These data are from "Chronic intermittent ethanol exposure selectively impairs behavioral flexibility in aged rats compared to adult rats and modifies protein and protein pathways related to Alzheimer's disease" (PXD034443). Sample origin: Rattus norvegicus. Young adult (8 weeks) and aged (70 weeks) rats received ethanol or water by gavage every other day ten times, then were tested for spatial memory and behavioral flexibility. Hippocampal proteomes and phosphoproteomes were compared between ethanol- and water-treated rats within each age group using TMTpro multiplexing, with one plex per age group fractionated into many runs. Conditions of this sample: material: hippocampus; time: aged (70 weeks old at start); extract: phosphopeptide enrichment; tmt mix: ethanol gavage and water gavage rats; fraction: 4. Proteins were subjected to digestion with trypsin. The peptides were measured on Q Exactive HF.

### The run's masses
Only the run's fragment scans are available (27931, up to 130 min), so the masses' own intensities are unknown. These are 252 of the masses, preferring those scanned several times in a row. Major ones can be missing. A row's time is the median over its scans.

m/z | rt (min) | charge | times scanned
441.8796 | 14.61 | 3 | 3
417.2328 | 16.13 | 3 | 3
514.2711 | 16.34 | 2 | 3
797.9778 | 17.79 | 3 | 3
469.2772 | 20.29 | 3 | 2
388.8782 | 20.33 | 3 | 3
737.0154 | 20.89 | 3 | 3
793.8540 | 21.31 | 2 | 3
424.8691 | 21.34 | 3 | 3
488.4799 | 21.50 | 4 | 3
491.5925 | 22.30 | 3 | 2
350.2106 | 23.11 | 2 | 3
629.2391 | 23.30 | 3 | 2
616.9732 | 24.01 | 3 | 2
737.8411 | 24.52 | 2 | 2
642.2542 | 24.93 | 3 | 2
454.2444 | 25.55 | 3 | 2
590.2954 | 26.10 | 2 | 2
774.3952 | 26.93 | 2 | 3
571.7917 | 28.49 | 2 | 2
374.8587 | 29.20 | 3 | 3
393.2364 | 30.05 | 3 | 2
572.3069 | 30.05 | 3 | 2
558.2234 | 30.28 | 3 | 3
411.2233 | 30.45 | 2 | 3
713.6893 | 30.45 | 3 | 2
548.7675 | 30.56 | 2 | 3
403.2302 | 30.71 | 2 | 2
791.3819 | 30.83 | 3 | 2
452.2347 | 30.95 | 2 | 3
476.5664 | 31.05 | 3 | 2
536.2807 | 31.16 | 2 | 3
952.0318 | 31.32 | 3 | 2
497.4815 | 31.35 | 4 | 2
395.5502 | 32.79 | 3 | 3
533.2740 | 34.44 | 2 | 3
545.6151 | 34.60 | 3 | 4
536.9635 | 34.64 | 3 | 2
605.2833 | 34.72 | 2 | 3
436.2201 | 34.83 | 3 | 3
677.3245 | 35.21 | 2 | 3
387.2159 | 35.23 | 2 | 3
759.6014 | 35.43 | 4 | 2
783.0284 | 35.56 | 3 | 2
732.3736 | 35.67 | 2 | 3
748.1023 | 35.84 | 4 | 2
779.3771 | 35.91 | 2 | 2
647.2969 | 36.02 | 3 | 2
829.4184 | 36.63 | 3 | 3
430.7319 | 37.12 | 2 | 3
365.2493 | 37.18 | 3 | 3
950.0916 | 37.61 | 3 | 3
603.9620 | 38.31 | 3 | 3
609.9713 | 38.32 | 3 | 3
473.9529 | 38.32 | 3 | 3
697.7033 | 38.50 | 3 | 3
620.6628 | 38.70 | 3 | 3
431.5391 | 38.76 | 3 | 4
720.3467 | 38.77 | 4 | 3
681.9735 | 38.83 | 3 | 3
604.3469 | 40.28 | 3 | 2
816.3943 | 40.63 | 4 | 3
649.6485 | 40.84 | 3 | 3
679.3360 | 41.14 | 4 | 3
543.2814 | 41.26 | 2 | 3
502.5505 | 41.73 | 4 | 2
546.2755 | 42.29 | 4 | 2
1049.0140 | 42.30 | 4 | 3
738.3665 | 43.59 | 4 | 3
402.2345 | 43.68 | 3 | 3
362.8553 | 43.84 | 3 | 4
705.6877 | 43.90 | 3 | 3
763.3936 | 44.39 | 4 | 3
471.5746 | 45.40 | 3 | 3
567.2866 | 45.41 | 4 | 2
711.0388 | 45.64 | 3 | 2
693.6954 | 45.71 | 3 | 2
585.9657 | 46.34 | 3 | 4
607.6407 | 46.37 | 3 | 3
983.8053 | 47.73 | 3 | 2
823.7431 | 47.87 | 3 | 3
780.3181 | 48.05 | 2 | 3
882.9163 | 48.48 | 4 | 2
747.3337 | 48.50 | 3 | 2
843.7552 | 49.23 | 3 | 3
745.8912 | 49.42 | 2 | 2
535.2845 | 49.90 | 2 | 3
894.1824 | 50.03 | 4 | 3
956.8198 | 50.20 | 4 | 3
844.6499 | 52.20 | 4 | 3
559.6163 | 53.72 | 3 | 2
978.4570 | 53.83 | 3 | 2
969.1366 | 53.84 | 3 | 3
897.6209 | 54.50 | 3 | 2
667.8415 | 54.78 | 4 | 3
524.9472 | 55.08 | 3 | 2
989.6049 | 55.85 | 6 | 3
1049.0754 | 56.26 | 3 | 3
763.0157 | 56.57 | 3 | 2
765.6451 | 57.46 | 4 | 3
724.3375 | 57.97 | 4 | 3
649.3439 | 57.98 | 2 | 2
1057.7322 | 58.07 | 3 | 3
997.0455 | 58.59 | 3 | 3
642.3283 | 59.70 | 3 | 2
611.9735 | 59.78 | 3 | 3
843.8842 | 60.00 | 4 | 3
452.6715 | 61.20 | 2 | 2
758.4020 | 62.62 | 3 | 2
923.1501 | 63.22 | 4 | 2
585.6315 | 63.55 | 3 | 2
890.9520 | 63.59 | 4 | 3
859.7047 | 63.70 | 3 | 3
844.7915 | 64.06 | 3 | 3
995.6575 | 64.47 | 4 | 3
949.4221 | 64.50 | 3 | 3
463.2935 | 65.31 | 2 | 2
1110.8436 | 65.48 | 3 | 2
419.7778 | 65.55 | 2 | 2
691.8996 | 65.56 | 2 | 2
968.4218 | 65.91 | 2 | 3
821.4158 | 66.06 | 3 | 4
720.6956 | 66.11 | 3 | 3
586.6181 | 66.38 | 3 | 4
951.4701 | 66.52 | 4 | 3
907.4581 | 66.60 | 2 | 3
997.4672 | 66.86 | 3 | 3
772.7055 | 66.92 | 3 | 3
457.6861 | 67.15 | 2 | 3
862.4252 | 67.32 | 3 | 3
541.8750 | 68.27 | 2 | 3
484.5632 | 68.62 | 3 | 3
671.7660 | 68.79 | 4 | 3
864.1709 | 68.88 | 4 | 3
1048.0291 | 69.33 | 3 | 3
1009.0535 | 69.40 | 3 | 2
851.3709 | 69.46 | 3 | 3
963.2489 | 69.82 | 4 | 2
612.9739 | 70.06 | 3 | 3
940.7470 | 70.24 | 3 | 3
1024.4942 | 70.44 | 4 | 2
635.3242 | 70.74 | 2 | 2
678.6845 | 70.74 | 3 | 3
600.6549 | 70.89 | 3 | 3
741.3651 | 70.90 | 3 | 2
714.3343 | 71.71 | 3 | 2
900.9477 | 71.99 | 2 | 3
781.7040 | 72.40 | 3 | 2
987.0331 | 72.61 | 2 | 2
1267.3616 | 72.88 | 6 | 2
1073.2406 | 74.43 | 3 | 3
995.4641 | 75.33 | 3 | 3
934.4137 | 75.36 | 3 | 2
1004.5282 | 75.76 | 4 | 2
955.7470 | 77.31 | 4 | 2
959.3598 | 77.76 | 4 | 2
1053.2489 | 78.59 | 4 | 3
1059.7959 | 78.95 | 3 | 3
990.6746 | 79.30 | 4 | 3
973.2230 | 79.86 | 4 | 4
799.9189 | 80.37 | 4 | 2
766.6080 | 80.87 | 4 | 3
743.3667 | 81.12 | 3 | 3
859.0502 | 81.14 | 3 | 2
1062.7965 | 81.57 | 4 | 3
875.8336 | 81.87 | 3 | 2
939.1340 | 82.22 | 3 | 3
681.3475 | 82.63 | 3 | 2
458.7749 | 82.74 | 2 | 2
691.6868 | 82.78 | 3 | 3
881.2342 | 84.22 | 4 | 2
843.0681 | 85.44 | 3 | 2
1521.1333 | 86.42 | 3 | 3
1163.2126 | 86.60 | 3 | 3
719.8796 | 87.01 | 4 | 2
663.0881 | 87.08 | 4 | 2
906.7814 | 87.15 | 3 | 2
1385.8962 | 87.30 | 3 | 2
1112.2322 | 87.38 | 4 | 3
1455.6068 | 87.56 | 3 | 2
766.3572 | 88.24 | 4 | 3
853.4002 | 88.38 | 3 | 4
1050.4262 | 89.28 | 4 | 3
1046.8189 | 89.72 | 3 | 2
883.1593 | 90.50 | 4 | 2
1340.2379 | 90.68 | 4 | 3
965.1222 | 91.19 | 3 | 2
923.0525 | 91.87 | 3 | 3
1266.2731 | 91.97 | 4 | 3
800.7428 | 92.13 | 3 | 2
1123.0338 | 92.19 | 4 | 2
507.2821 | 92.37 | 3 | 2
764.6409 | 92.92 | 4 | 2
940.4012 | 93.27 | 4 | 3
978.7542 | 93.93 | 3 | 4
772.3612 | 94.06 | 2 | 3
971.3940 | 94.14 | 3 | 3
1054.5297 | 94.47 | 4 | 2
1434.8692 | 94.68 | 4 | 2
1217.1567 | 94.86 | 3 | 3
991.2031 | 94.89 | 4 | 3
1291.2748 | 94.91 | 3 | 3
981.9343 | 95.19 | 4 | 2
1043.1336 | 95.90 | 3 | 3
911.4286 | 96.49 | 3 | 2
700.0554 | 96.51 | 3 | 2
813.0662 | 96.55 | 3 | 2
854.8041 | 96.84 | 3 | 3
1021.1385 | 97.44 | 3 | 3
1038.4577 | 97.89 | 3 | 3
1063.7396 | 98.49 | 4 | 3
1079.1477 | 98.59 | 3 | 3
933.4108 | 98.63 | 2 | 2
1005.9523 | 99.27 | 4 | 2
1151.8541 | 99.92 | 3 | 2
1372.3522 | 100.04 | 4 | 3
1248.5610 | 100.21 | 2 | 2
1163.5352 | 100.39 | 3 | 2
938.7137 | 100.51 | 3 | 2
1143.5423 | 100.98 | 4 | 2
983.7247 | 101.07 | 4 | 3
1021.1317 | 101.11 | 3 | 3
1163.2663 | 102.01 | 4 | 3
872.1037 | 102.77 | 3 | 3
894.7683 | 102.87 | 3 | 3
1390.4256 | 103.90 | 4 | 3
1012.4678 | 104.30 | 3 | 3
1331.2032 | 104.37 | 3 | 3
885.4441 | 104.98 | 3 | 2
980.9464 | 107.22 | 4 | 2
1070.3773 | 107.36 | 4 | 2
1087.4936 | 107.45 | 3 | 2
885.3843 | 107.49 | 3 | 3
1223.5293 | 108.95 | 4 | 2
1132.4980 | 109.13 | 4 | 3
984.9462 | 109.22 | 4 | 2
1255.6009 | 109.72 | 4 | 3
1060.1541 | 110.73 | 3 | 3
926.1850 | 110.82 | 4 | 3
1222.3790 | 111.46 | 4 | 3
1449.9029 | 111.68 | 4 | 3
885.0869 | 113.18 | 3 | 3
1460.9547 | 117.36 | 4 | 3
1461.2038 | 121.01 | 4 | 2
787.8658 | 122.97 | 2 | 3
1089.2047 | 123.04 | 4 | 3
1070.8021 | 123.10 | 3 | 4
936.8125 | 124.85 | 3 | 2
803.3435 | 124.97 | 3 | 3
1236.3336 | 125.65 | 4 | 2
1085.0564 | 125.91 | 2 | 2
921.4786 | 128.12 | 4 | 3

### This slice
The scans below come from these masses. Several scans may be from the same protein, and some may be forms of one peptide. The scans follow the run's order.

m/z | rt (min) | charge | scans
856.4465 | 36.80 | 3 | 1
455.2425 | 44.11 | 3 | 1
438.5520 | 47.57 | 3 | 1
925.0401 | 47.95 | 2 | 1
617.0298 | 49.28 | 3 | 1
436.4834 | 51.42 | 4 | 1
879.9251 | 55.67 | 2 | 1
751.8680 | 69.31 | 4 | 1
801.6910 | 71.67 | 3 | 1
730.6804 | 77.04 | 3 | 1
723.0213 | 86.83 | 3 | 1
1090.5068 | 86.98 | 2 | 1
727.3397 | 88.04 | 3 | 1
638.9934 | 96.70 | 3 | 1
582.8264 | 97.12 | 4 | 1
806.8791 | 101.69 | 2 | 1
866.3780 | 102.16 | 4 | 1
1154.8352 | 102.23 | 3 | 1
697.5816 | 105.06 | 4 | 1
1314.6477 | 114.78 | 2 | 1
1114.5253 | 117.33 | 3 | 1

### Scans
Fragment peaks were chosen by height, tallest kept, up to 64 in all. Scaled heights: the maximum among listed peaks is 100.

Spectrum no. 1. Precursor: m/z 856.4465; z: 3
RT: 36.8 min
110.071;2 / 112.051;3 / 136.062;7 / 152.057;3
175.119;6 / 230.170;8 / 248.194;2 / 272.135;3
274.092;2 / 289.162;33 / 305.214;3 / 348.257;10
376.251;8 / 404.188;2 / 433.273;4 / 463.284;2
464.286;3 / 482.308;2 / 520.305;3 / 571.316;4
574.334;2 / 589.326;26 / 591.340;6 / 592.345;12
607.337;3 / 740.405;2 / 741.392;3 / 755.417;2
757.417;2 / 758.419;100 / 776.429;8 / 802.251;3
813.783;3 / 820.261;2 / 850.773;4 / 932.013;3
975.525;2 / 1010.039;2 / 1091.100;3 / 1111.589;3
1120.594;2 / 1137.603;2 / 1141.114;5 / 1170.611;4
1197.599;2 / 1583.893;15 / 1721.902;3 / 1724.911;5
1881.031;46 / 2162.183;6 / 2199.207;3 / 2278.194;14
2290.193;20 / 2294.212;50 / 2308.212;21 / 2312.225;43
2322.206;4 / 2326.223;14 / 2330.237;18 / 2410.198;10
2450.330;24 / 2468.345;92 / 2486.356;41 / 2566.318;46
Best candidate: [TMTpro]-GASS[Phospho]PAEGEK[TMTpro]K[TMTpro]EDNR
Confidence in the match: 98%
Protein: Potassium voltage-gated channel subfamily KQT member 3 (Kcnq3, O88944)
Fragment ions:
  1881.031 y11
  289.162 y2
  589.326 b4-H3PO4
  1583.893 y8
  175.119 y1
  850.773 prec-NH3+++
  433.273 b2
  932.013 y11-H2O++
  305.214 intact tag
  1091.100 b13-H3PO4++
  272.135 y2-NH3
  520.305 b3
  757.417 b6-H3PO4
  404.188 y3
  975.525 y12-H3PO4++

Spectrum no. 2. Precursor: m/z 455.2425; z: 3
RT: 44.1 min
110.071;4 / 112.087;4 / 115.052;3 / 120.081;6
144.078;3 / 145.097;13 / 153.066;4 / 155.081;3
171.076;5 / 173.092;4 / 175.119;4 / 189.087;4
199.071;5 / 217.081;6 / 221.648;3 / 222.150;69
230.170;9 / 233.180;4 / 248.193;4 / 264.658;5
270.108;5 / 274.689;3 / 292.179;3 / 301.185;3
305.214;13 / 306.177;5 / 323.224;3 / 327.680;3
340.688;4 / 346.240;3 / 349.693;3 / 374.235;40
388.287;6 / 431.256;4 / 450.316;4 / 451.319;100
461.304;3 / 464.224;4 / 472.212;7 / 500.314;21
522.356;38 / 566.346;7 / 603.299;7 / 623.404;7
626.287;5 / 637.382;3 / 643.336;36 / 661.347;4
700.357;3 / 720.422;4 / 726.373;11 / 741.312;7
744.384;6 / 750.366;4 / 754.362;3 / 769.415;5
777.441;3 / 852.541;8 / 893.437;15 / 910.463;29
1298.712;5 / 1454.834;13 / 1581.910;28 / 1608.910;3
Best candidate: [TMTpro]-S[Phospho]PGDTAK[TMTpro]
Confidence in the match: 99%
Protein: Peroxisomal biogenesis factor 19 (Pex19, Q9QYU1)
Fragment ions:
  451.319 y1
  522.356 y2
  643.336 b4-H3PO4
  305.214 intact tag
  741.312 b4
  623.404 y3
  472.212 b1
  744.384 b5-H3PO4
  626.287 b3
  270.108 internal PGD
  720.422 y4-H2O
  777.441 y5-H2O

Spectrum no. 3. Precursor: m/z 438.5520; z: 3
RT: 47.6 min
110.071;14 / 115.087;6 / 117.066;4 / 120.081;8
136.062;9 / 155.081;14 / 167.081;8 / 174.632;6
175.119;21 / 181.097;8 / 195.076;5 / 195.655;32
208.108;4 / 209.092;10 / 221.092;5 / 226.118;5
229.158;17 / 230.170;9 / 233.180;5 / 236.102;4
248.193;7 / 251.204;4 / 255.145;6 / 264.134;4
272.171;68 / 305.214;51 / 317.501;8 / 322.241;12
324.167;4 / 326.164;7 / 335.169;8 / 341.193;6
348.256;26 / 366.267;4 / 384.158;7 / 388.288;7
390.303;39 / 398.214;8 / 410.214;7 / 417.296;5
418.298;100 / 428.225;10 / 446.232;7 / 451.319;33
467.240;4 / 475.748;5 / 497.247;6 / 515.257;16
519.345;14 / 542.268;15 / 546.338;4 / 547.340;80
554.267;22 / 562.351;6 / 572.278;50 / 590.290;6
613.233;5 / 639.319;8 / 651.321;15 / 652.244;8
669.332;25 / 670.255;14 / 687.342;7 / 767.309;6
Best candidate: [TMTpro]-IEPGSSS[Phospho]PR
Confidence in the match: 95%
Protein: Ras-specific guanine nucleotide-releasing factor RalGPS1 (Ralgps1, D3ZLR4)
Fragment ions:
  418.298 b1
  547.340 b2
  272.171 y2
  305.214 intact tag
  572.278 y6-H3PO4
  390.303 a1
  669.332 y7-H3PO4
  175.119 y1
  515.257 y5-H3PO4
  519.345 a2
  670.255 y6
  155.081 internal PG
  428.225 y4-H3PO4
  652.244 y6-H2O
  335.169 y7-H3PO4++
  384.158 y7++
  341.193 y3-H3PO4
  767.309 y7
  255.145 y2-NH3
  613.233 y5

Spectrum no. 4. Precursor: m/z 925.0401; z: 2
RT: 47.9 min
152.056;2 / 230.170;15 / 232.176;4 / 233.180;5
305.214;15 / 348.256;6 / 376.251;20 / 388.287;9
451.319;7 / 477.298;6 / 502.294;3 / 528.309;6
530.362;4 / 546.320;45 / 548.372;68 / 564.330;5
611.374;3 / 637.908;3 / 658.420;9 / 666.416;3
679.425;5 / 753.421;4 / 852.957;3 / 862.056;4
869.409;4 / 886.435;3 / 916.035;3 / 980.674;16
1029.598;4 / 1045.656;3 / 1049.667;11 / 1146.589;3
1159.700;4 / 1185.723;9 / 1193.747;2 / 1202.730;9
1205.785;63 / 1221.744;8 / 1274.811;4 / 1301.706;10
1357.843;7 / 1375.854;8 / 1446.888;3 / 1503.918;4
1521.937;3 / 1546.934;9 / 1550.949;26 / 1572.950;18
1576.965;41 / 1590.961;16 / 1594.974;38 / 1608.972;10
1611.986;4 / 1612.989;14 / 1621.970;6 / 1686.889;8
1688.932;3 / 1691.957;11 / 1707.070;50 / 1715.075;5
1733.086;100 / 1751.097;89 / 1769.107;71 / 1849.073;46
Best candidate: [TMTpro]-ATS[Phospho]PQK[TMTpro]PK[TMTpro]
Confidence in the match: 99%
Protein: Myelin-associated oligodendrocyte basic protein (Mobp, Q63327)
Fragment ions:
  548.372 y2
  1205.785 y5
  1849.073 prec
  546.320 b3-H3PO4
  376.251 b1
  980.674 y3
  305.214 intact tag
  1301.706 b6
  658.420 internal PQK[TMTpro]
  1375.854 y7-H3PO4
  451.319 y1
  477.298 b2
  348.256 a1
  869.409 b5
  1274.811 y6-H3PO4
  530.362 y2-H2O
  916.035 prec-H2O++
  637.908 y6-H3PO4++

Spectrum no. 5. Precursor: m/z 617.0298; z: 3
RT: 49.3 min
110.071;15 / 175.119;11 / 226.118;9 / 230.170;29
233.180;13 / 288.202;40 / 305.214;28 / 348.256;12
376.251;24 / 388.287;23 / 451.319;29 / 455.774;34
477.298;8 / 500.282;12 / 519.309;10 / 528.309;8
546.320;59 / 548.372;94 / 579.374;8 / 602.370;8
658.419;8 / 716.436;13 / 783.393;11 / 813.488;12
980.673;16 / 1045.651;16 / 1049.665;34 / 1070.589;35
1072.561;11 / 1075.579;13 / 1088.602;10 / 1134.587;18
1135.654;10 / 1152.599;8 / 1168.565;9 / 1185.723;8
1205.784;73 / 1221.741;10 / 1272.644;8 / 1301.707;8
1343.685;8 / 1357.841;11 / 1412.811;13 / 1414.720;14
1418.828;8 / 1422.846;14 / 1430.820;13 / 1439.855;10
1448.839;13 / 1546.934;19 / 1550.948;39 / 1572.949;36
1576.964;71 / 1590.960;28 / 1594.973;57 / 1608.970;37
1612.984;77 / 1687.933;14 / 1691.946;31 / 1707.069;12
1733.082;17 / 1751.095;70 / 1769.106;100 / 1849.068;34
The same neutral mass as scan 4, at another charge. Shared peaks include that scan's b1, b2, b6, y1, y2, y3 and y5.
Best candidate: [TMTpro]-ATS[Phospho]PQK[TMTpro]PK[TMTpro]
Confidence in the match: 99%
Protein: Myelin-associated oligodendrocyte basic protein (Mobp, Q63327)
Fragment ions:
  548.372 y2
  1205.784 y5
  546.320 b3-H3PO4
  1849.068 prec
  451.319 y1
  305.214 intact tag
  376.251 b1
  980.673 y3
  348.256 a1
  1301.707 b6
  658.419 internal PQK[TMTpro]
  477.298 b2
  602.370 b6-H3PO4++

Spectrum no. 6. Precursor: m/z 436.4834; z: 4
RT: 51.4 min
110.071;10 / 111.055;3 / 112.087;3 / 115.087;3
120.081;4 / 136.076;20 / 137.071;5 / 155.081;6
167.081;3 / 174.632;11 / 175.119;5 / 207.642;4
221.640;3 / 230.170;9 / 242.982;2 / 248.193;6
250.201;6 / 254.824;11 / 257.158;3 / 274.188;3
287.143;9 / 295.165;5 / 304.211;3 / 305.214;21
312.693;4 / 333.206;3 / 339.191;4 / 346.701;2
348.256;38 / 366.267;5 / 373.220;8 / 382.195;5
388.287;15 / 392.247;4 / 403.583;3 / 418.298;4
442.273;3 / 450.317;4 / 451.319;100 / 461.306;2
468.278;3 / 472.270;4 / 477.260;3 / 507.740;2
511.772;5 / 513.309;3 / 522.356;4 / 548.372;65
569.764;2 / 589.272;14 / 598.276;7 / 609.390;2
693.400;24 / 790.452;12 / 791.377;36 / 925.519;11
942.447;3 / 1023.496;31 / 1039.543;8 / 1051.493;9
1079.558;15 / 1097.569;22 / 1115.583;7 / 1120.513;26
Best candidate: [TMTpro]-YRS[Phospho]PYSGPK[TMTpro]
Confidence in the match: 99%
Protein: RNA-binding protein 39 (Rbm39, Q5BJP4)
Fragment ions:
  451.319 y1
  548.372 y2
  791.377 b3
  1023.496 a5
  1120.513 b6-H2O
  693.400 b3-H3PO4
  1097.569 b7-H3PO4
  305.214 intact tag
  136.076 immonium Y
  589.272 b7-H2O++
  790.452 b4-H3PO4
  1051.493 b5
  598.276 b7++
  155.081 internal GP
  312.693 b2++
  112.087 immonium R-NH3
  477.260 b5-H3PO4++
  468.278 b1
  569.764 b6++

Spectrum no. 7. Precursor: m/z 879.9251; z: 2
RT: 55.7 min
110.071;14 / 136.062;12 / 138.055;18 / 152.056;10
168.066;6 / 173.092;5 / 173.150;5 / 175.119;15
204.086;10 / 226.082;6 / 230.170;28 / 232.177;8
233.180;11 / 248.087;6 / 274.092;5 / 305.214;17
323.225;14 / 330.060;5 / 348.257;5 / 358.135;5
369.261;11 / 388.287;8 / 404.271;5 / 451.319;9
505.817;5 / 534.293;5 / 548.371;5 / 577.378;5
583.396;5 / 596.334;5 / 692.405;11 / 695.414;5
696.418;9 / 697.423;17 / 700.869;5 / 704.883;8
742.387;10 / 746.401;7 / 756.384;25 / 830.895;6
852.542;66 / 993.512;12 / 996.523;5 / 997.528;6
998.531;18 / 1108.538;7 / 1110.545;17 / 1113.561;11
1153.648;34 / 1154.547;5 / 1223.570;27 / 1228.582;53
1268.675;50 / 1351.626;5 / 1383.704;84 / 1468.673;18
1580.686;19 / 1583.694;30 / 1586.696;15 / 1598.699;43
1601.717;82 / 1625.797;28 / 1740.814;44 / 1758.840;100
Best candidate: [TMTpro]-K[TMTpro]DWDDDQND
Confidence in the match: 99%
Protein: T-complex protein 1 subunit theta (Cct8, D4ACB8)
Fragment ions:
  1758.840 prec
  1383.704 b6
  852.542 b2
  1268.675 b5
  1153.648 b4
  1625.797 b8
  756.384 b7++
  305.214 intact tag
  248.087 y2
  358.135 y3-H2O

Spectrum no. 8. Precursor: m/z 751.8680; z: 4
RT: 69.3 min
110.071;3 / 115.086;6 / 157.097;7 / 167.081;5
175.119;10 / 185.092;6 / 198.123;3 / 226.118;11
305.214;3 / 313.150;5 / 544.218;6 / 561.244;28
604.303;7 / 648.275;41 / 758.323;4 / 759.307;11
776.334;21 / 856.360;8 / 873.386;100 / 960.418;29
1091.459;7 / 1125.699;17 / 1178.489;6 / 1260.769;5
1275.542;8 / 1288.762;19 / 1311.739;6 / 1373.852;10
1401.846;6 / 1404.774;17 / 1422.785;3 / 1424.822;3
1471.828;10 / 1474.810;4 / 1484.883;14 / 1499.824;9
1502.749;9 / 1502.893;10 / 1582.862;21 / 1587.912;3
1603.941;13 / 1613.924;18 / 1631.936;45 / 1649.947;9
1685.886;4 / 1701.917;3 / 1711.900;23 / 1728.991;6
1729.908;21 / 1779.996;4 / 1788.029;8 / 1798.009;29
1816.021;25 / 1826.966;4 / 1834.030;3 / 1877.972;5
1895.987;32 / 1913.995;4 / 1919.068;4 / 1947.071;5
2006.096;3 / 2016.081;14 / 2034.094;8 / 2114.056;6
Best candidate: [TMTpro]-K[TMTpro]RYS[Phospho]YLTEPSMSPQSPC[Carbamidomethyl]ER
Confidence in the match: 99%
Protein: Ankyrin-3 (Ank3, A0A0G2K4D0)
Fragment ions:
  873.386 y7
  1631.936 b8-H3PO4
  648.275 y5
  1895.987 b10-H2O
  960.418 y8
  561.244 y4
  1816.021 b10-H3PO4
  1711.900 b8-H2O
  1582.862 b7-H2O
  1729.908 b8
  776.334 y6
  1288.762 b5-H3PO4
  1125.699 b4-H3PO4
  226.118 internal PQ
  759.307 y6-NH3
  175.119 y1
  1471.828 a6
  1502.893 b7-H3PO4
  1499.824 b6
  1275.542 y11
  2034.094 b12-H3PO4
  856.360 y7-NH3
  157.097 internal PS-CO
  1091.459 y9
  2114.056 b12-H2O
  185.092 internal PS
  1178.489 y10
  1401.846 b6-H3PO4
  544.218 y4-NH3
  1728.991 b9-H3PO4
  1947.071 b11-H3PO4
  313.150 internal SPQ
  167.081 internal PS-H2O
  1913.995 b10
  758.323 y6-H2O
  1826.966 b9
  305.214 intact tag
  1701.917 a8
  198.123 internal PQ-CO

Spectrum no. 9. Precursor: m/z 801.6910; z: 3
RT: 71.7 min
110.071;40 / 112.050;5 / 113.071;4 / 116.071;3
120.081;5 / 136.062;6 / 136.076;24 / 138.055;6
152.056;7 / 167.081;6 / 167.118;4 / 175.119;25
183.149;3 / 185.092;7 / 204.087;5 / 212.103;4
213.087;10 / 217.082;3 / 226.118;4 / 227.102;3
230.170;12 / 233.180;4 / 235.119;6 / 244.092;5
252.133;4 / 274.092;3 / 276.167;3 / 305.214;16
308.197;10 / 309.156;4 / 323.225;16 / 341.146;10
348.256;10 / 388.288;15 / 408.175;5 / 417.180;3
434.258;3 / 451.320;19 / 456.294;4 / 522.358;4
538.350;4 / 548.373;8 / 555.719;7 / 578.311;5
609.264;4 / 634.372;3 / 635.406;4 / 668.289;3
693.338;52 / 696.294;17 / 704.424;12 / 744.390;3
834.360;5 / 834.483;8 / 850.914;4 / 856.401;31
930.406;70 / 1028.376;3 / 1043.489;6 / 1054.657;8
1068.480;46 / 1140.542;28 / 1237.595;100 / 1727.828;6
Best candidate: [TMTpro]-GSEDYPDPPLPHSYSS[Phospho]DR
Confidence in the match: 40%
Next best: [TMTpro]-GSEDYPDPPLPHSYS[Phospho]SDR (40%); [TMTpro]-GSEDYPDPPLPHS[Phospho]YSSDR (5%)
Protein: Sorbin and SH3 domain-containing protein 2 (Sorbs2, O35413)
Fragment ions (top candidate):
  1237.595 y11-H3PO4
  930.406 y8-H3PO4
  693.338 b4
  1068.480 b7
  110.071 immonium H
  856.401 b5
  1140.542 y10-H3PO4
  175.119 y1
  136.076 immonium Y
  696.294 y6-H3PO4
  305.214 intact tag
  213.087 internal PD
  308.197 internal PPL
  185.092 internal PD-CO
  235.119 internal PH
  1043.489 y9-H3PO4
  578.311 b3
  609.264 y5-H3PO4
  217.082 internal SE
  668.289 y11++
  417.180 y7-H3PO4++
  1028.376 y8

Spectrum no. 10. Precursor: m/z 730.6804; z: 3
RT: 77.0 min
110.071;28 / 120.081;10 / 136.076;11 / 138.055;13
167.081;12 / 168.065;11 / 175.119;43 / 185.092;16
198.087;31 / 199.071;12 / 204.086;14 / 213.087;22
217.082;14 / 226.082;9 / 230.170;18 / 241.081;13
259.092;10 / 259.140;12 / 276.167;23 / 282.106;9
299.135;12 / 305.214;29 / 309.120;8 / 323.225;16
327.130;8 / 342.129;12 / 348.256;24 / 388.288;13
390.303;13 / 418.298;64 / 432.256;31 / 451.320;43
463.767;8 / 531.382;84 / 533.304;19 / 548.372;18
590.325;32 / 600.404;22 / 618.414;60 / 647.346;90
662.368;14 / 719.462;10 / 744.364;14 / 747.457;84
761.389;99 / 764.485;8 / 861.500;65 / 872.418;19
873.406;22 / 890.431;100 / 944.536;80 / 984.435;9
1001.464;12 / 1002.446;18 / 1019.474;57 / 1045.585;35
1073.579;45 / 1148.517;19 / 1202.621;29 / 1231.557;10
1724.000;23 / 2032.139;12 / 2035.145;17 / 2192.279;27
Best candidate: [TMTpro]-LLSENT[Phospho]EEENGGTGVTR
Confidence in the match: 99%
Protein: Receptor-type tyrosine-protein phosphatase zeta (Ptprz1, Q62656)
Fragment ions:
  890.431 y9
  761.389 y8
  647.346 y7
  531.382 b2
  747.457 b4
  944.536 b6-H3PO4
  861.500 b5
  418.298 b1
  618.414 b3
  1019.474 y10
  1073.579 b7-H3PO4
  175.119 y1
  590.325 y6
  432.256 y4
  305.214 intact tag
  1202.621 b8-H3PO4
  276.167 y2
  600.404 b3-H2O
  873.406 y9-NH3
  1148.517 y11
  533.304 y5
  872.418 y9-H2O
  1002.446 y10-NH3
  744.364 y8-NH3
  217.082 internal SE
  241.081 internal EE-H2O
  390.303 a1
  199.071 internal SE-H2O
  1001.464 y10-H2O
  259.140 y2-NH3
  719.462 a4
  1231.557 y12-H3PO4
  259.092 internal EE

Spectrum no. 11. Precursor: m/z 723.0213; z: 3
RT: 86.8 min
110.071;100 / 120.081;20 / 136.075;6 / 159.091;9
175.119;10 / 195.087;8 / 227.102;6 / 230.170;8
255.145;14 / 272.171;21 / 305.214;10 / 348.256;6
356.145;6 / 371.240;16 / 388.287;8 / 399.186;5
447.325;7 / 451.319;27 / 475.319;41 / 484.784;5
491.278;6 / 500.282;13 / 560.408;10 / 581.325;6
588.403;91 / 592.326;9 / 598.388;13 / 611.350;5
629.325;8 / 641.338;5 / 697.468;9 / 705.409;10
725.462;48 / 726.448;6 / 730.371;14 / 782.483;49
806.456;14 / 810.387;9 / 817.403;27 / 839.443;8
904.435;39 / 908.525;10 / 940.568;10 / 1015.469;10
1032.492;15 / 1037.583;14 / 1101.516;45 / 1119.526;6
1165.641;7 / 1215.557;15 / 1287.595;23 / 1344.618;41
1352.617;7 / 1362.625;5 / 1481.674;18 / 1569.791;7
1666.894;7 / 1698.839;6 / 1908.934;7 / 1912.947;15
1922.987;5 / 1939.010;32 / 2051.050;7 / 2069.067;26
Best candidate: [TMTpro]-GLLHGWS[Phospho]QSSTEEVPR
Confidence in the match: 99%
Protein: Sorbin and SH3 domain-containing protein 2 (Sorbs2, O35413)
Fragment ions:
  110.071 immonium H
  588.403 b3
  782.483 b5
  725.462 b4
  1101.516 y10-H3PO4
  1344.618 y12-H3PO4
  475.319 b2
  904.435 y8
  817.403 y7
  1287.595 y11-H3PO4
  272.171 y2
  1481.674 y13-H3PO4
  371.240 y3
  1032.492 y9
  1037.583 b7-H3PO4
  730.371 y6
  255.145 y2-NH3
  500.282 y4
  560.408 a3
  175.119 y1
  1015.469 y9-NH3
  305.214 intact tag
  159.091 immonium W
  697.468 a4
  629.325 y5
  195.087 internal HG
  447.325 a2
  1165.641 b8-H3PO4
  1569.791 b12-H3PO4
  1698.839 b13-H3PO4
  484.784 b6++

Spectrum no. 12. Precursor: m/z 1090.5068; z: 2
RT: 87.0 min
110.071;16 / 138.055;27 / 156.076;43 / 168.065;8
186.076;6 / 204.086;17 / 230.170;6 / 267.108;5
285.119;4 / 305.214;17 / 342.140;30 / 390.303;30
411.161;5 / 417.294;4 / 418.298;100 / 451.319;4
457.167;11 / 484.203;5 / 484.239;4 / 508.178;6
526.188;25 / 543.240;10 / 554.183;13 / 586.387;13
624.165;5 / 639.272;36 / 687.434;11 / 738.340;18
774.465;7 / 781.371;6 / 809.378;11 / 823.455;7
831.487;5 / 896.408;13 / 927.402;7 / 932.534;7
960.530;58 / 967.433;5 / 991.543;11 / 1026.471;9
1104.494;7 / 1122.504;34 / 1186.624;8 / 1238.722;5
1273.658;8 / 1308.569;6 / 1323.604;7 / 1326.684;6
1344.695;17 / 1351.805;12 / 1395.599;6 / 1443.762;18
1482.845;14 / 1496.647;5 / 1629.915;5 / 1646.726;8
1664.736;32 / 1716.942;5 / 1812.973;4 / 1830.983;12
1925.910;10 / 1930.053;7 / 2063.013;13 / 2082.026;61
Best candidate: [TMTpro]-LPATSGEPESAVIS[Phospho]N[Deamidated]GEH
Confidence in the match: 90%
Protein: Hydroxymethylglutaryl-CoA synthase, cytoplasmic (Hmgcs1, P17425)
Fragment ions:
  418.298 b1
  960.530 b7
  156.076 y1
  639.272 y6-H3PO4
  1122.504 y11-H3PO4
  1664.736 y17-H3PO4
  342.140 y3
  390.303 a1
  526.188 y5-H3PO4
  738.340 y7-H3PO4
  1443.762 b12
  305.214 intact tag
  1344.695 b11
  110.071 immonium H
  896.408 y9-H3PO4
  586.387 b3
  687.434 b4
  809.378 y8-H3PO4
  457.167 y4
  543.240 internal PATSGE
  1273.658 b10
  1186.624 b9
  774.465 b5
  932.534 a7
  1326.684 b11-H2O
  1308.569 y13-H3PO4
  1395.599 y14-H3PO4
  831.487 b6
  624.165 y5
  1496.647 y15-H3PO4
  267.108 y2-H2O
  285.119 y2
  484.239 internal PESAV

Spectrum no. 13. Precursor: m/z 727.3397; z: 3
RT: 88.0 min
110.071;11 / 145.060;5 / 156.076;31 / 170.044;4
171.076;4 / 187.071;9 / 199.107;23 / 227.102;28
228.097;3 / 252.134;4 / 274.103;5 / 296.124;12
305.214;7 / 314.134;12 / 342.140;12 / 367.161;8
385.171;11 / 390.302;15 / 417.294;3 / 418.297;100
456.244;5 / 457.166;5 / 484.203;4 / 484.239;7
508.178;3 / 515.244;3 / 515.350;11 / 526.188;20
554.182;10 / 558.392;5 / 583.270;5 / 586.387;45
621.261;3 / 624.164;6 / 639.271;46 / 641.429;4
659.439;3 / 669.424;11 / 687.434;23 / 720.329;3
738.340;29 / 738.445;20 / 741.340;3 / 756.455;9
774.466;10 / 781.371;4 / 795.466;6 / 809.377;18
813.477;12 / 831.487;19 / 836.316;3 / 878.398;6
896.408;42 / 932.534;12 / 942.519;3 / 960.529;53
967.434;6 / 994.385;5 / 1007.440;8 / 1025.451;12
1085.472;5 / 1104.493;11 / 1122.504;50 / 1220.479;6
Same neutral mass as scan 12, at another charge. A modification may sit on another residue here, which would move the fragments between the two sites. Shared peaks include that scan's b3, b4, b5, b6, b7, y1, y3 and y4.
Best candidate: [TMTpro]-LPATSGEPES[Phospho]AVISN[Deamidated]GEH
Confidence in the match: 80%
Protein: Hydroxymethylglutaryl-CoA synthase, cytoplasmic (Hmgcs1, P17425), if the peptide is right
Fragment ions:
  418.297 b1
  960.529 b7
  1122.504 y11-H3PO4
  639.271 y6-H2O
  586.387 b3
  896.408 y9-H3PO4
  156.076 y1
  738.340 y7-H2O
  227.102 internal EP
  687.434 b4
  199.107 internal EP-CO
  526.188 y5-H2O
  831.487 b6
  809.377 y8-H2O
  390.302 a1
  813.477 b6-H2O
  342.140 y3
  1025.451 y10-H3PO4
  932.534 a7
  110.071 immonium H
  515.350 b2
  669.424 b4-H2O
  774.466 b5
  187.071 internal GE
  756.455 b5-H2O
  305.214 intact tag
  1220.479 y11
  274.103 internal SGE
  457.166 y4
  558.392 a3
  994.385 y9
  145.060 internal SG
  942.519 b7-H2O
  659.439 a4

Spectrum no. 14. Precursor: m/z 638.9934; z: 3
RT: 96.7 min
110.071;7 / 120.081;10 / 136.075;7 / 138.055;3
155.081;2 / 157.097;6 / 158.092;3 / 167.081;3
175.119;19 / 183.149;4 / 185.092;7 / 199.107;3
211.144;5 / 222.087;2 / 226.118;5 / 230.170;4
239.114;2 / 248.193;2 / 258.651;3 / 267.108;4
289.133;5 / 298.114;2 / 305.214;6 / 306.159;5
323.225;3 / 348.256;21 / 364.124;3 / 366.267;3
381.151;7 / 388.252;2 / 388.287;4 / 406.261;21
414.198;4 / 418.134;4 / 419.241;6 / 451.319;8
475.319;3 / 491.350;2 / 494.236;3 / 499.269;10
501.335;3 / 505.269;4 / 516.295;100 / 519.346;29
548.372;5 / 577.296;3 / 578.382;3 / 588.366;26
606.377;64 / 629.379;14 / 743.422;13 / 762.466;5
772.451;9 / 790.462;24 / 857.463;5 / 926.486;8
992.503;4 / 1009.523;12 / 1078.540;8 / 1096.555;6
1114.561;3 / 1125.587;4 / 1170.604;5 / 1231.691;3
Best candidate: [TMTpro]-TISPSTS[Phospho]NNIPLMR
Confidence in the match: 95%
Protein: Serine/threonine-protein kinase D1 (Prkd1, Q9WTQ1)
Fragment ions:
  516.295 y4
  606.377 b3
  519.346 b2
  588.366 b3-H2O
  790.462 b5
  406.261 b1
  175.119 y1
  629.379 y5
  743.422 y6
  499.269 y4-NH3
  772.451 b5-H2O
  926.486 y8-H3PO4
  185.092 internal SP
  305.214 intact tag
  419.241 y3
  157.097 internal SP-CO
  857.463 y7
  762.466 a5
  289.133 y2-NH3
  306.159 y2
  211.144 internal IP
  183.149 internal IP-CO
  578.382 a3
  258.651 y4++
  167.081 internal SP-H2O
  501.335 b2-H2O
  158.092 y1-NH3
  1114.561 y10-H3PO4
  491.350 a2

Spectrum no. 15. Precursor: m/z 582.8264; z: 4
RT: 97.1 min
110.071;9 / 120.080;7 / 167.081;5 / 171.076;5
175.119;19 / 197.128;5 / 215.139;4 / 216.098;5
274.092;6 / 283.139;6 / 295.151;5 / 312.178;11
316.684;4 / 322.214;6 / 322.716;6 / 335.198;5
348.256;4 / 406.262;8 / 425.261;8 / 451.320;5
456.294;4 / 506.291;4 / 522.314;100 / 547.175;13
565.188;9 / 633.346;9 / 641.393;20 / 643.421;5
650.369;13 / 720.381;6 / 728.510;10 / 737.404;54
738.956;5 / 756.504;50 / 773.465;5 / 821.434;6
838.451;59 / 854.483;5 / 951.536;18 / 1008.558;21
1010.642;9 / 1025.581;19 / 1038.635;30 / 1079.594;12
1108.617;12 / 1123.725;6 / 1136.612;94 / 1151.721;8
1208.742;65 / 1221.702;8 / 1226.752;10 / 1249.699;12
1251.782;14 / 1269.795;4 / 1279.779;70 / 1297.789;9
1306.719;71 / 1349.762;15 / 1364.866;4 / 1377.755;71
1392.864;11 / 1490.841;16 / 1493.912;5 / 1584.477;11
Best candidate: [TMTpro]-RLS[Phospho]LPGQLGALTSQPLHR
Confidence in the match: 99%
Protein: Voltage-gated inwardly rectifying potassium channel KCNH2 (Kcnh2, O08962)
Fragment ions:
  522.314 y4
  1136.612 b7
  1306.719 b9
  1377.755 b10
  1279.779 b10-H3PO4
  1208.742 b9-H3PO4
  838.451 y7
  737.404 y6
  756.504 b4-H3PO4
  1038.635 b7-H3PO4
  1008.558 b6
  175.119 y1
  951.536 b5
  1490.841 b11
  1349.762 a10
  650.369 y5
  1079.594 y10
  1108.617 a7
  1249.699 b8
  1392.864 b11-H3PO4
  312.178 y2
  110.071 immonium H
  633.346 y5-NH3
  1221.702 a8
  1151.721 b8-H3PO4
  425.261 y3
  283.139 internal PGQ
  720.381 y6-NH3
  322.214 b3-H3PO4++
  216.098 internal SQ
  854.483 b4
  197.128 internal LT-H2O
  643.421 b3-H3PO4
  1493.912 b12-H3PO4
  295.151 y2-NH3
  215.139 internal LT

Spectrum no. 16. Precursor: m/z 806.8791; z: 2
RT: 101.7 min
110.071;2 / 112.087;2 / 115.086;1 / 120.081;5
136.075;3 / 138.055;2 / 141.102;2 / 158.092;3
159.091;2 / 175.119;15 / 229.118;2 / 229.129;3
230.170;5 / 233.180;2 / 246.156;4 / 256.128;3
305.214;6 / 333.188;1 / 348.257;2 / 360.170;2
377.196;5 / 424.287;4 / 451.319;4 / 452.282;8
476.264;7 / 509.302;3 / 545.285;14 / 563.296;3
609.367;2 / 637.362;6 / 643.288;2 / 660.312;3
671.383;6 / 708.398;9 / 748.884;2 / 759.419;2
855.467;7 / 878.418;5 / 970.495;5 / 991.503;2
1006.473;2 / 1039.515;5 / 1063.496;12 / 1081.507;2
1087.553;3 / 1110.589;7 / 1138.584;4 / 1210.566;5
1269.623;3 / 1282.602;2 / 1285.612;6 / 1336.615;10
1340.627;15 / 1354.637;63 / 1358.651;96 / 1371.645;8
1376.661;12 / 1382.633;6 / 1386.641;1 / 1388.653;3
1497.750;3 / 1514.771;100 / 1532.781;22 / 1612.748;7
Best candidate: [TMTpro]-FGQAFDS[Phospho]VMAR
Confidence in the match: 99%
Protein: Tyrosine-protein kinase receptor TYRO3 (Tyro3, P55146)
Fragment ions:
  175.119 y1
  545.285 y5-H3PO4
  1063.496 y10-H3PO4
  708.398 b4
  452.282 b1
  476.264 y4
  855.467 b5
  1612.748 prec
  305.214 intact tag
  637.362 b3
  970.495 b6
  120.081 immonium F
  878.418 y8-H3PO4
  377.196 y3
  1039.515 b7-H3PO4
  424.287 a1
  246.156 y2
  1138.584 b8-H3PO4
  660.312 y6-H3PO4
  509.302 b2
  229.129 y2-NH3
  1269.623 b9-H3PO4
  158.092 y1-NH3
  360.170 y3-NH3
  1006.473 y9-H3PO4
  112.087 immonium R-NH3
  609.367 a3

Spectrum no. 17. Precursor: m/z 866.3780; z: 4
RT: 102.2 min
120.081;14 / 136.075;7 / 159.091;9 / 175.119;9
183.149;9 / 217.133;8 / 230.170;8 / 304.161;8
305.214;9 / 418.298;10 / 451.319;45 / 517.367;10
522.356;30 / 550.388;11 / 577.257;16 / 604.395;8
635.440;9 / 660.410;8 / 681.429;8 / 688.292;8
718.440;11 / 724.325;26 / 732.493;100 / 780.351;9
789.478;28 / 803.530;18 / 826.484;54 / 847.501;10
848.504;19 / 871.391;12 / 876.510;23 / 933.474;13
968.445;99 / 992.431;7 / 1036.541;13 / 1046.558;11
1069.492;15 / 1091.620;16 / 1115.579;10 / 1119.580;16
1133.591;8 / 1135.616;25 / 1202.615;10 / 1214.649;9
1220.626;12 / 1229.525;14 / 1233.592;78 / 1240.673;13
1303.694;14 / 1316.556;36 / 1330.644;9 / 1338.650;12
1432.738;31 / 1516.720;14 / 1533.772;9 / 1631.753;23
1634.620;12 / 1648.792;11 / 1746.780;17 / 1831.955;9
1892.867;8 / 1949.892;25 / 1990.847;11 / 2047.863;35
Best candidate: [TMTpro]-AQRPS[Phospho]PPDPWDDEDGVSC[Carbamidomethyl]TPFFGSEER
Confidence in the match: 99%
Protein: PHD and RING finger domain-containing protein 1 (Phrf1, Q63625)
Fragment ions:
  968.445 y8
  1233.592 b8
  826.484 b5-H3PO4
  1316.556 y11
  2047.863 b15
  724.325 y6
  1135.616 b8-H3PO4
  1949.892 b15-H3PO4
  1631.753 b11
  1746.780 b12
  577.257 y5
  1069.492 y9
  1516.720 b10
  1229.525 y10
  120.081 immonium F
  871.391 y7
  1990.847 b14
  1648.792 b12-H3PO4
  1533.772 b11-H3PO4
  305.214 intact tag
  175.119 y1
  1330.644 b9
  159.091 immonium W
  1892.867 b14-H3PO4
  304.161 y2
  660.410 b3

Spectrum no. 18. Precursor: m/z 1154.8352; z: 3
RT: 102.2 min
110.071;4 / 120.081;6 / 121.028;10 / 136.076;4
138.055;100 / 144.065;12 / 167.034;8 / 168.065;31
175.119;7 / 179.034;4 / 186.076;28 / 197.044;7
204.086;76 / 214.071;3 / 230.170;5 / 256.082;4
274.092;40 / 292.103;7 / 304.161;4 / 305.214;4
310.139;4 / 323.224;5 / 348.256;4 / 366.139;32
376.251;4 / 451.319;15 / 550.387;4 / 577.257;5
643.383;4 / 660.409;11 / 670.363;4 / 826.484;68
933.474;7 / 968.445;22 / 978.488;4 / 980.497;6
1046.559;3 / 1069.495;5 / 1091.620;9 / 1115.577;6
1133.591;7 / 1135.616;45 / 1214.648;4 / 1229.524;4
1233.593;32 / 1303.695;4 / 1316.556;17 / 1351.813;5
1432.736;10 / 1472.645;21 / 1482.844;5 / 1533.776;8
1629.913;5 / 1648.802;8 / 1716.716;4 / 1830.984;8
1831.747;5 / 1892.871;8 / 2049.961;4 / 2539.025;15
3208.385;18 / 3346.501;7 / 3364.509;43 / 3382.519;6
Same neutral mass as scan 17, in a different charge state and at about the same time. Recurring here: that scan's b8, y1, y2, y5, y8, y9, y10 and y11.
Best candidate: [TMTpro]-AQRPS[Phospho]PPDPWDDEDGVSC[Carbamidomethyl]TPFFGSEER
Confidence in the match: 99%
Protein: PHD and RING finger domain-containing protein 1 (Phrf1, Q63625)
Fragment ions:
  826.484 b5-H3PO4
  1135.616 b8-H3PO4
  1233.593 b8
  968.445 y8
  1472.645 y13
  1316.556 y11
  2539.025 y22
  660.409 b3
  1533.776 b11-H3PO4
  1892.871 b14-H3PO4
  1648.802 b12-H3PO4
  175.119 y1
  120.081 immonium F
  1831.747 y16
  1069.495 y9
  577.257 y5
  348.256 a1
  304.161 y2
  310.139 internal PPD
  643.383 b3-NH3
  1716.716 y15
  305.214 intact tag
  376.251 b1
  1229.524 y10

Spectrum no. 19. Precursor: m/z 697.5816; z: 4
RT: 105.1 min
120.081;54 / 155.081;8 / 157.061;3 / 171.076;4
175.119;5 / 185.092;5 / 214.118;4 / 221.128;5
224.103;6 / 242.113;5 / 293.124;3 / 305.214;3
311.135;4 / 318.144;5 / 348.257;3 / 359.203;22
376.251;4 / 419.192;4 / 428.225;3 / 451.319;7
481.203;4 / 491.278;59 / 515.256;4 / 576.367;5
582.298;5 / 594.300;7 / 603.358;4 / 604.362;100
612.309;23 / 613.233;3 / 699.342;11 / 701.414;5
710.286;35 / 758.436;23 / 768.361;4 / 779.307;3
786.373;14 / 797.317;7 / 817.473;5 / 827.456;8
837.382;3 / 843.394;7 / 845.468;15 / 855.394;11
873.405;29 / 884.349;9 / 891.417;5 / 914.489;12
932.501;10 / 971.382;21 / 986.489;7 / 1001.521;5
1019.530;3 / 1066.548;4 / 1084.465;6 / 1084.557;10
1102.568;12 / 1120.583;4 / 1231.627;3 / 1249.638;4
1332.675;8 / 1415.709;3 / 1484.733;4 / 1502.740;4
Best candidate: [TMTpro]-ADLPGSSSTFTTSFISSSPSS[Phospho]PSR
Confidence in the match: 90%
Next best: [TMTpro]-ADLPGSSSTFTTSFISSSPS[Phospho]SPSR (5%)
Protein: Sorbin and SH3 domain-containing protein 2 (Sorbs2, O35413)
Fragment ions (top candidate):
  604.362 b3
  491.278 b2
  120.081 immonium F
  710.286 y6
  873.405 y9-H3PO4
  612.309 y6-H3PO4
  758.436 b5
  359.203 y3
  971.382 y9
  845.468 b6
  786.373 y8-H3PO4
  914.489 b7-H2O
  1102.568 b9-H2O
  699.342 y7-H3PO4
  932.501 b7
  884.349 y8
  155.081 internal PG
  827.456 b6-H2O
  797.317 y7
  986.489 y10-H3PO4
  224.103 internal PGS-H2O
  1084.465 y10
  185.092 internal SP
  576.367 a3
  817.473 a6
  1001.521 b8-H2O
  242.113 internal PGS
  701.414 b4
  175.119 y1
  1249.638 b10-H2O
  1120.583 b9
  515.256 y5-H3PO4
  376.251 b1
  428.225 y4-H3PO4
  305.214 intact tag
  348.257 a1
  613.233 y5
  779.307 y7-H2O
  1019.530 b8

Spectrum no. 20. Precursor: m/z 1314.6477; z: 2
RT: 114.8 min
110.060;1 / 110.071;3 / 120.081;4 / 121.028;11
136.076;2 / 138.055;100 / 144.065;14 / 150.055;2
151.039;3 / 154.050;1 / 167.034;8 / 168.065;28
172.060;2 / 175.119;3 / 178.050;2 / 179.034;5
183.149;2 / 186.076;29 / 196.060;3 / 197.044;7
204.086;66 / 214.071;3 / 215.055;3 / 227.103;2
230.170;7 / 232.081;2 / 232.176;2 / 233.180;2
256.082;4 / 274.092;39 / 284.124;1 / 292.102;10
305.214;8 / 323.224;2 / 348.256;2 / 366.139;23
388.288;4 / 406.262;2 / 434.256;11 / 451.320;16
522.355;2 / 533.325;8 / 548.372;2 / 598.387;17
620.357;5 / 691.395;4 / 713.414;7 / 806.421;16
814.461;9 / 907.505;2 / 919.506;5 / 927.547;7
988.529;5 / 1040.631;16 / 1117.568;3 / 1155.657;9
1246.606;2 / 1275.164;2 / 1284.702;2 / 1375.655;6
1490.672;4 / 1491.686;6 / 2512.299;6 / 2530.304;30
Best candidate: [TMTpro]-EVSADLS[Phospho]EEEN[Deamidated]LLTDFK[TMTpro]
Confidence in the match: 90%
Protein: Receptor-type tyrosine-protein phosphatase zeta (Ptprz1, Q62656)
Fragment ions:
  598.387 y2
  451.320 y1
  806.421 b5
  1040.631 y6
  434.256 b1
  814.461 y4
  1155.657 y7
  305.214 intact tag
  533.325 b2
  927.547 y5
  713.414 y3
  1491.686 b11-H3PO4 isotope
  1375.655 b10-H3PO4
  620.357 b3
  919.506 b6
  988.529 b7-H3PO4
  120.081 immonium F
  1490.672 b11-H3PO4
  691.395 b4
  1117.568 b8-H3PO4
  406.262 a1
  1246.606 b9-H3PO4
  1284.702 y8

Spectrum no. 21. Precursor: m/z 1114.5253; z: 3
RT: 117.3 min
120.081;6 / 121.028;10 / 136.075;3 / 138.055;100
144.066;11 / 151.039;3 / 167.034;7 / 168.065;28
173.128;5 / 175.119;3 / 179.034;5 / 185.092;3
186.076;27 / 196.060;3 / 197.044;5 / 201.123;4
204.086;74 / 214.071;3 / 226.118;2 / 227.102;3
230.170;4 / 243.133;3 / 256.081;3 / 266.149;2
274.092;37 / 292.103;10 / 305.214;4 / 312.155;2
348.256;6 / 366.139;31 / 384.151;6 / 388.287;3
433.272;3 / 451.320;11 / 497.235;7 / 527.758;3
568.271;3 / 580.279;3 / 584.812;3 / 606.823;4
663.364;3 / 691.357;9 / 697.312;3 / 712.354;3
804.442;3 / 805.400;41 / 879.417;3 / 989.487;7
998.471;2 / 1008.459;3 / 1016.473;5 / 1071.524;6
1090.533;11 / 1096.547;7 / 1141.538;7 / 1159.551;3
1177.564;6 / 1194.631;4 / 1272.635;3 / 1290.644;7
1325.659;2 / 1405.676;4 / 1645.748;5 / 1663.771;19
Best candidate: [TMTpro]-QEENPSTSLDSNGAALPDGNIAESLES[Phospho]LV
Confidence in the match: 50%
Next best: [TMTpro]-QEENPSTSLDSNGAALPDGNIAES[Phospho]LESLV (40%)
Protein: Receptor-type tyrosine-protein phosphatase zeta (Ptprz1, Q62656)
Fragment ions (top candidate):
  805.400 b4
  1663.771 b13
  1090.533 b7
  691.357 b3
  989.487 b6
  1290.644 b9
  1177.564 b8
  1645.748 b13-H2O
  1405.676 b10
  305.214 intact tag
  1159.551 b8-H2O
  433.272 b1
  663.364 a3
  1272.635 b9-H2O
  1325.659 y13-H3PO4

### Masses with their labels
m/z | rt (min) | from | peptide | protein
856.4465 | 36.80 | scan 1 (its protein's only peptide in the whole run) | [TMTpro]-GASS[Phospho]PAEGEK[TMTpro]K[TMTpro]EDNR | Kcnq3 (rests on one peptide)
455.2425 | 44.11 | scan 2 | [TMTpro]-S[Phospho]PGDTAK[TMTpro] | Pex19
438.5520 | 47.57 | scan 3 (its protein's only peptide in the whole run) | [TMTpro]-IEPGSSS[Phospho]PR | Ralgps1 (rests on one peptide)
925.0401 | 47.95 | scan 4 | [TMTpro]-ATS[Phospho]PQK[TMTpro]PK[TMTpro] | Mobp
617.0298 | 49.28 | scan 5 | [TMTpro]-ATS[Phospho]PQK[TMTpro]PK[TMTpro] | Mobp
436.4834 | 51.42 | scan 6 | [TMTpro]-YRS[Phospho]PYSGPK[TMTpro] | Rbm39
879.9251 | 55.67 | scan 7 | [TMTpro]-K[TMTpro]DWDDDQND | Cct8
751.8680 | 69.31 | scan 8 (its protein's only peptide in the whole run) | [TMTpro]-K[TMTpro]RYS[Phospho]YLTEPSMSPQSPC[Carbamidomethyl]ER | Ank3 (rests on one peptide)
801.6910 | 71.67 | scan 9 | [TMTpro]-GSEDYPDPPLPHSYSS[Phospho]DR (site uncertain) | Sorbs2
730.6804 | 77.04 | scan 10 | [TMTpro]-LLSENT[Phospho]EEENGGTGVTR | Ptprz1
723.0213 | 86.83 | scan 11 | [TMTpro]-GLLHGWS[Phospho]QSSTEEVPR | Sorbs2
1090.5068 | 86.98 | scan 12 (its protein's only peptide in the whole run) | [TMTpro]-LPATSGEPESAVIS[Phospho]N[Deamidated]GEH | Hmgcs1 (rests on one peptide)
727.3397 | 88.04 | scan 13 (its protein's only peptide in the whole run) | [TMTpro]-LPATSGEPES[Phospho]AVISN[Deamidated]GEH (uncertain) | Hmgcs1, if the peptide is right (rests on one peptide)
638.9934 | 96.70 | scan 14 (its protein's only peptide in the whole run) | [TMTpro]-TISPSTS[Phospho]NNIPLMR | Prkd1 (rests on one peptide)
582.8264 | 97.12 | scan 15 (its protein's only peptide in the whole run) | [TMTpro]-RLS[Phospho]LPGQLGALTSQPLHR | Kcnh2 (rests on one peptide)
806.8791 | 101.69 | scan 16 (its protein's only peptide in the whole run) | [TMTpro]-FGQAFDS[Phospho]VMAR | Tyro3 (rests on one peptide)
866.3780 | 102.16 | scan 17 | [TMTpro]-AQRPS[Phospho]PPDPWDDEDGVSC[Carbamidomethyl]TPFFGSEER | Phrf1
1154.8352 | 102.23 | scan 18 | [TMTpro]-AQRPS[Phospho]PPDPWDDEDGVSC[Carbamidomethyl]TPFFGSEER | Phrf1
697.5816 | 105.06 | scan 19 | [TMTpro]-ADLPGSSSTFTTSFISSSPSS[Phospho]PSR (site uncertain) | Sorbs2
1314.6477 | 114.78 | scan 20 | [TMTpro]-EVSADLS[Phospho]EEEN[Deamidated]LLTDFK[TMTpro] | Ptprz1
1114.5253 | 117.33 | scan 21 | [TMTpro]-QEENPSTSLDSNGAALPDGNIAESLES[Phospho]LV (site uncertain) | Ptprz1

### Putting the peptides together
- Scans 9, 11 and 19: 3 peptides of Sorbin and SH3 domain-containing protein 2 (Sorbs2, O35413). These scans cover residues 377-400, 583-598 and 1099-1116 of its 1196 residues.
- Scans 10, 20 and 21: 3 peptides of Receptor-type tyrosine-protein phosphatase zeta (Ptprz1, Q62656). These scans cover residues 570-586, 1482-1498 and 2288-2316 of its 2316 residues.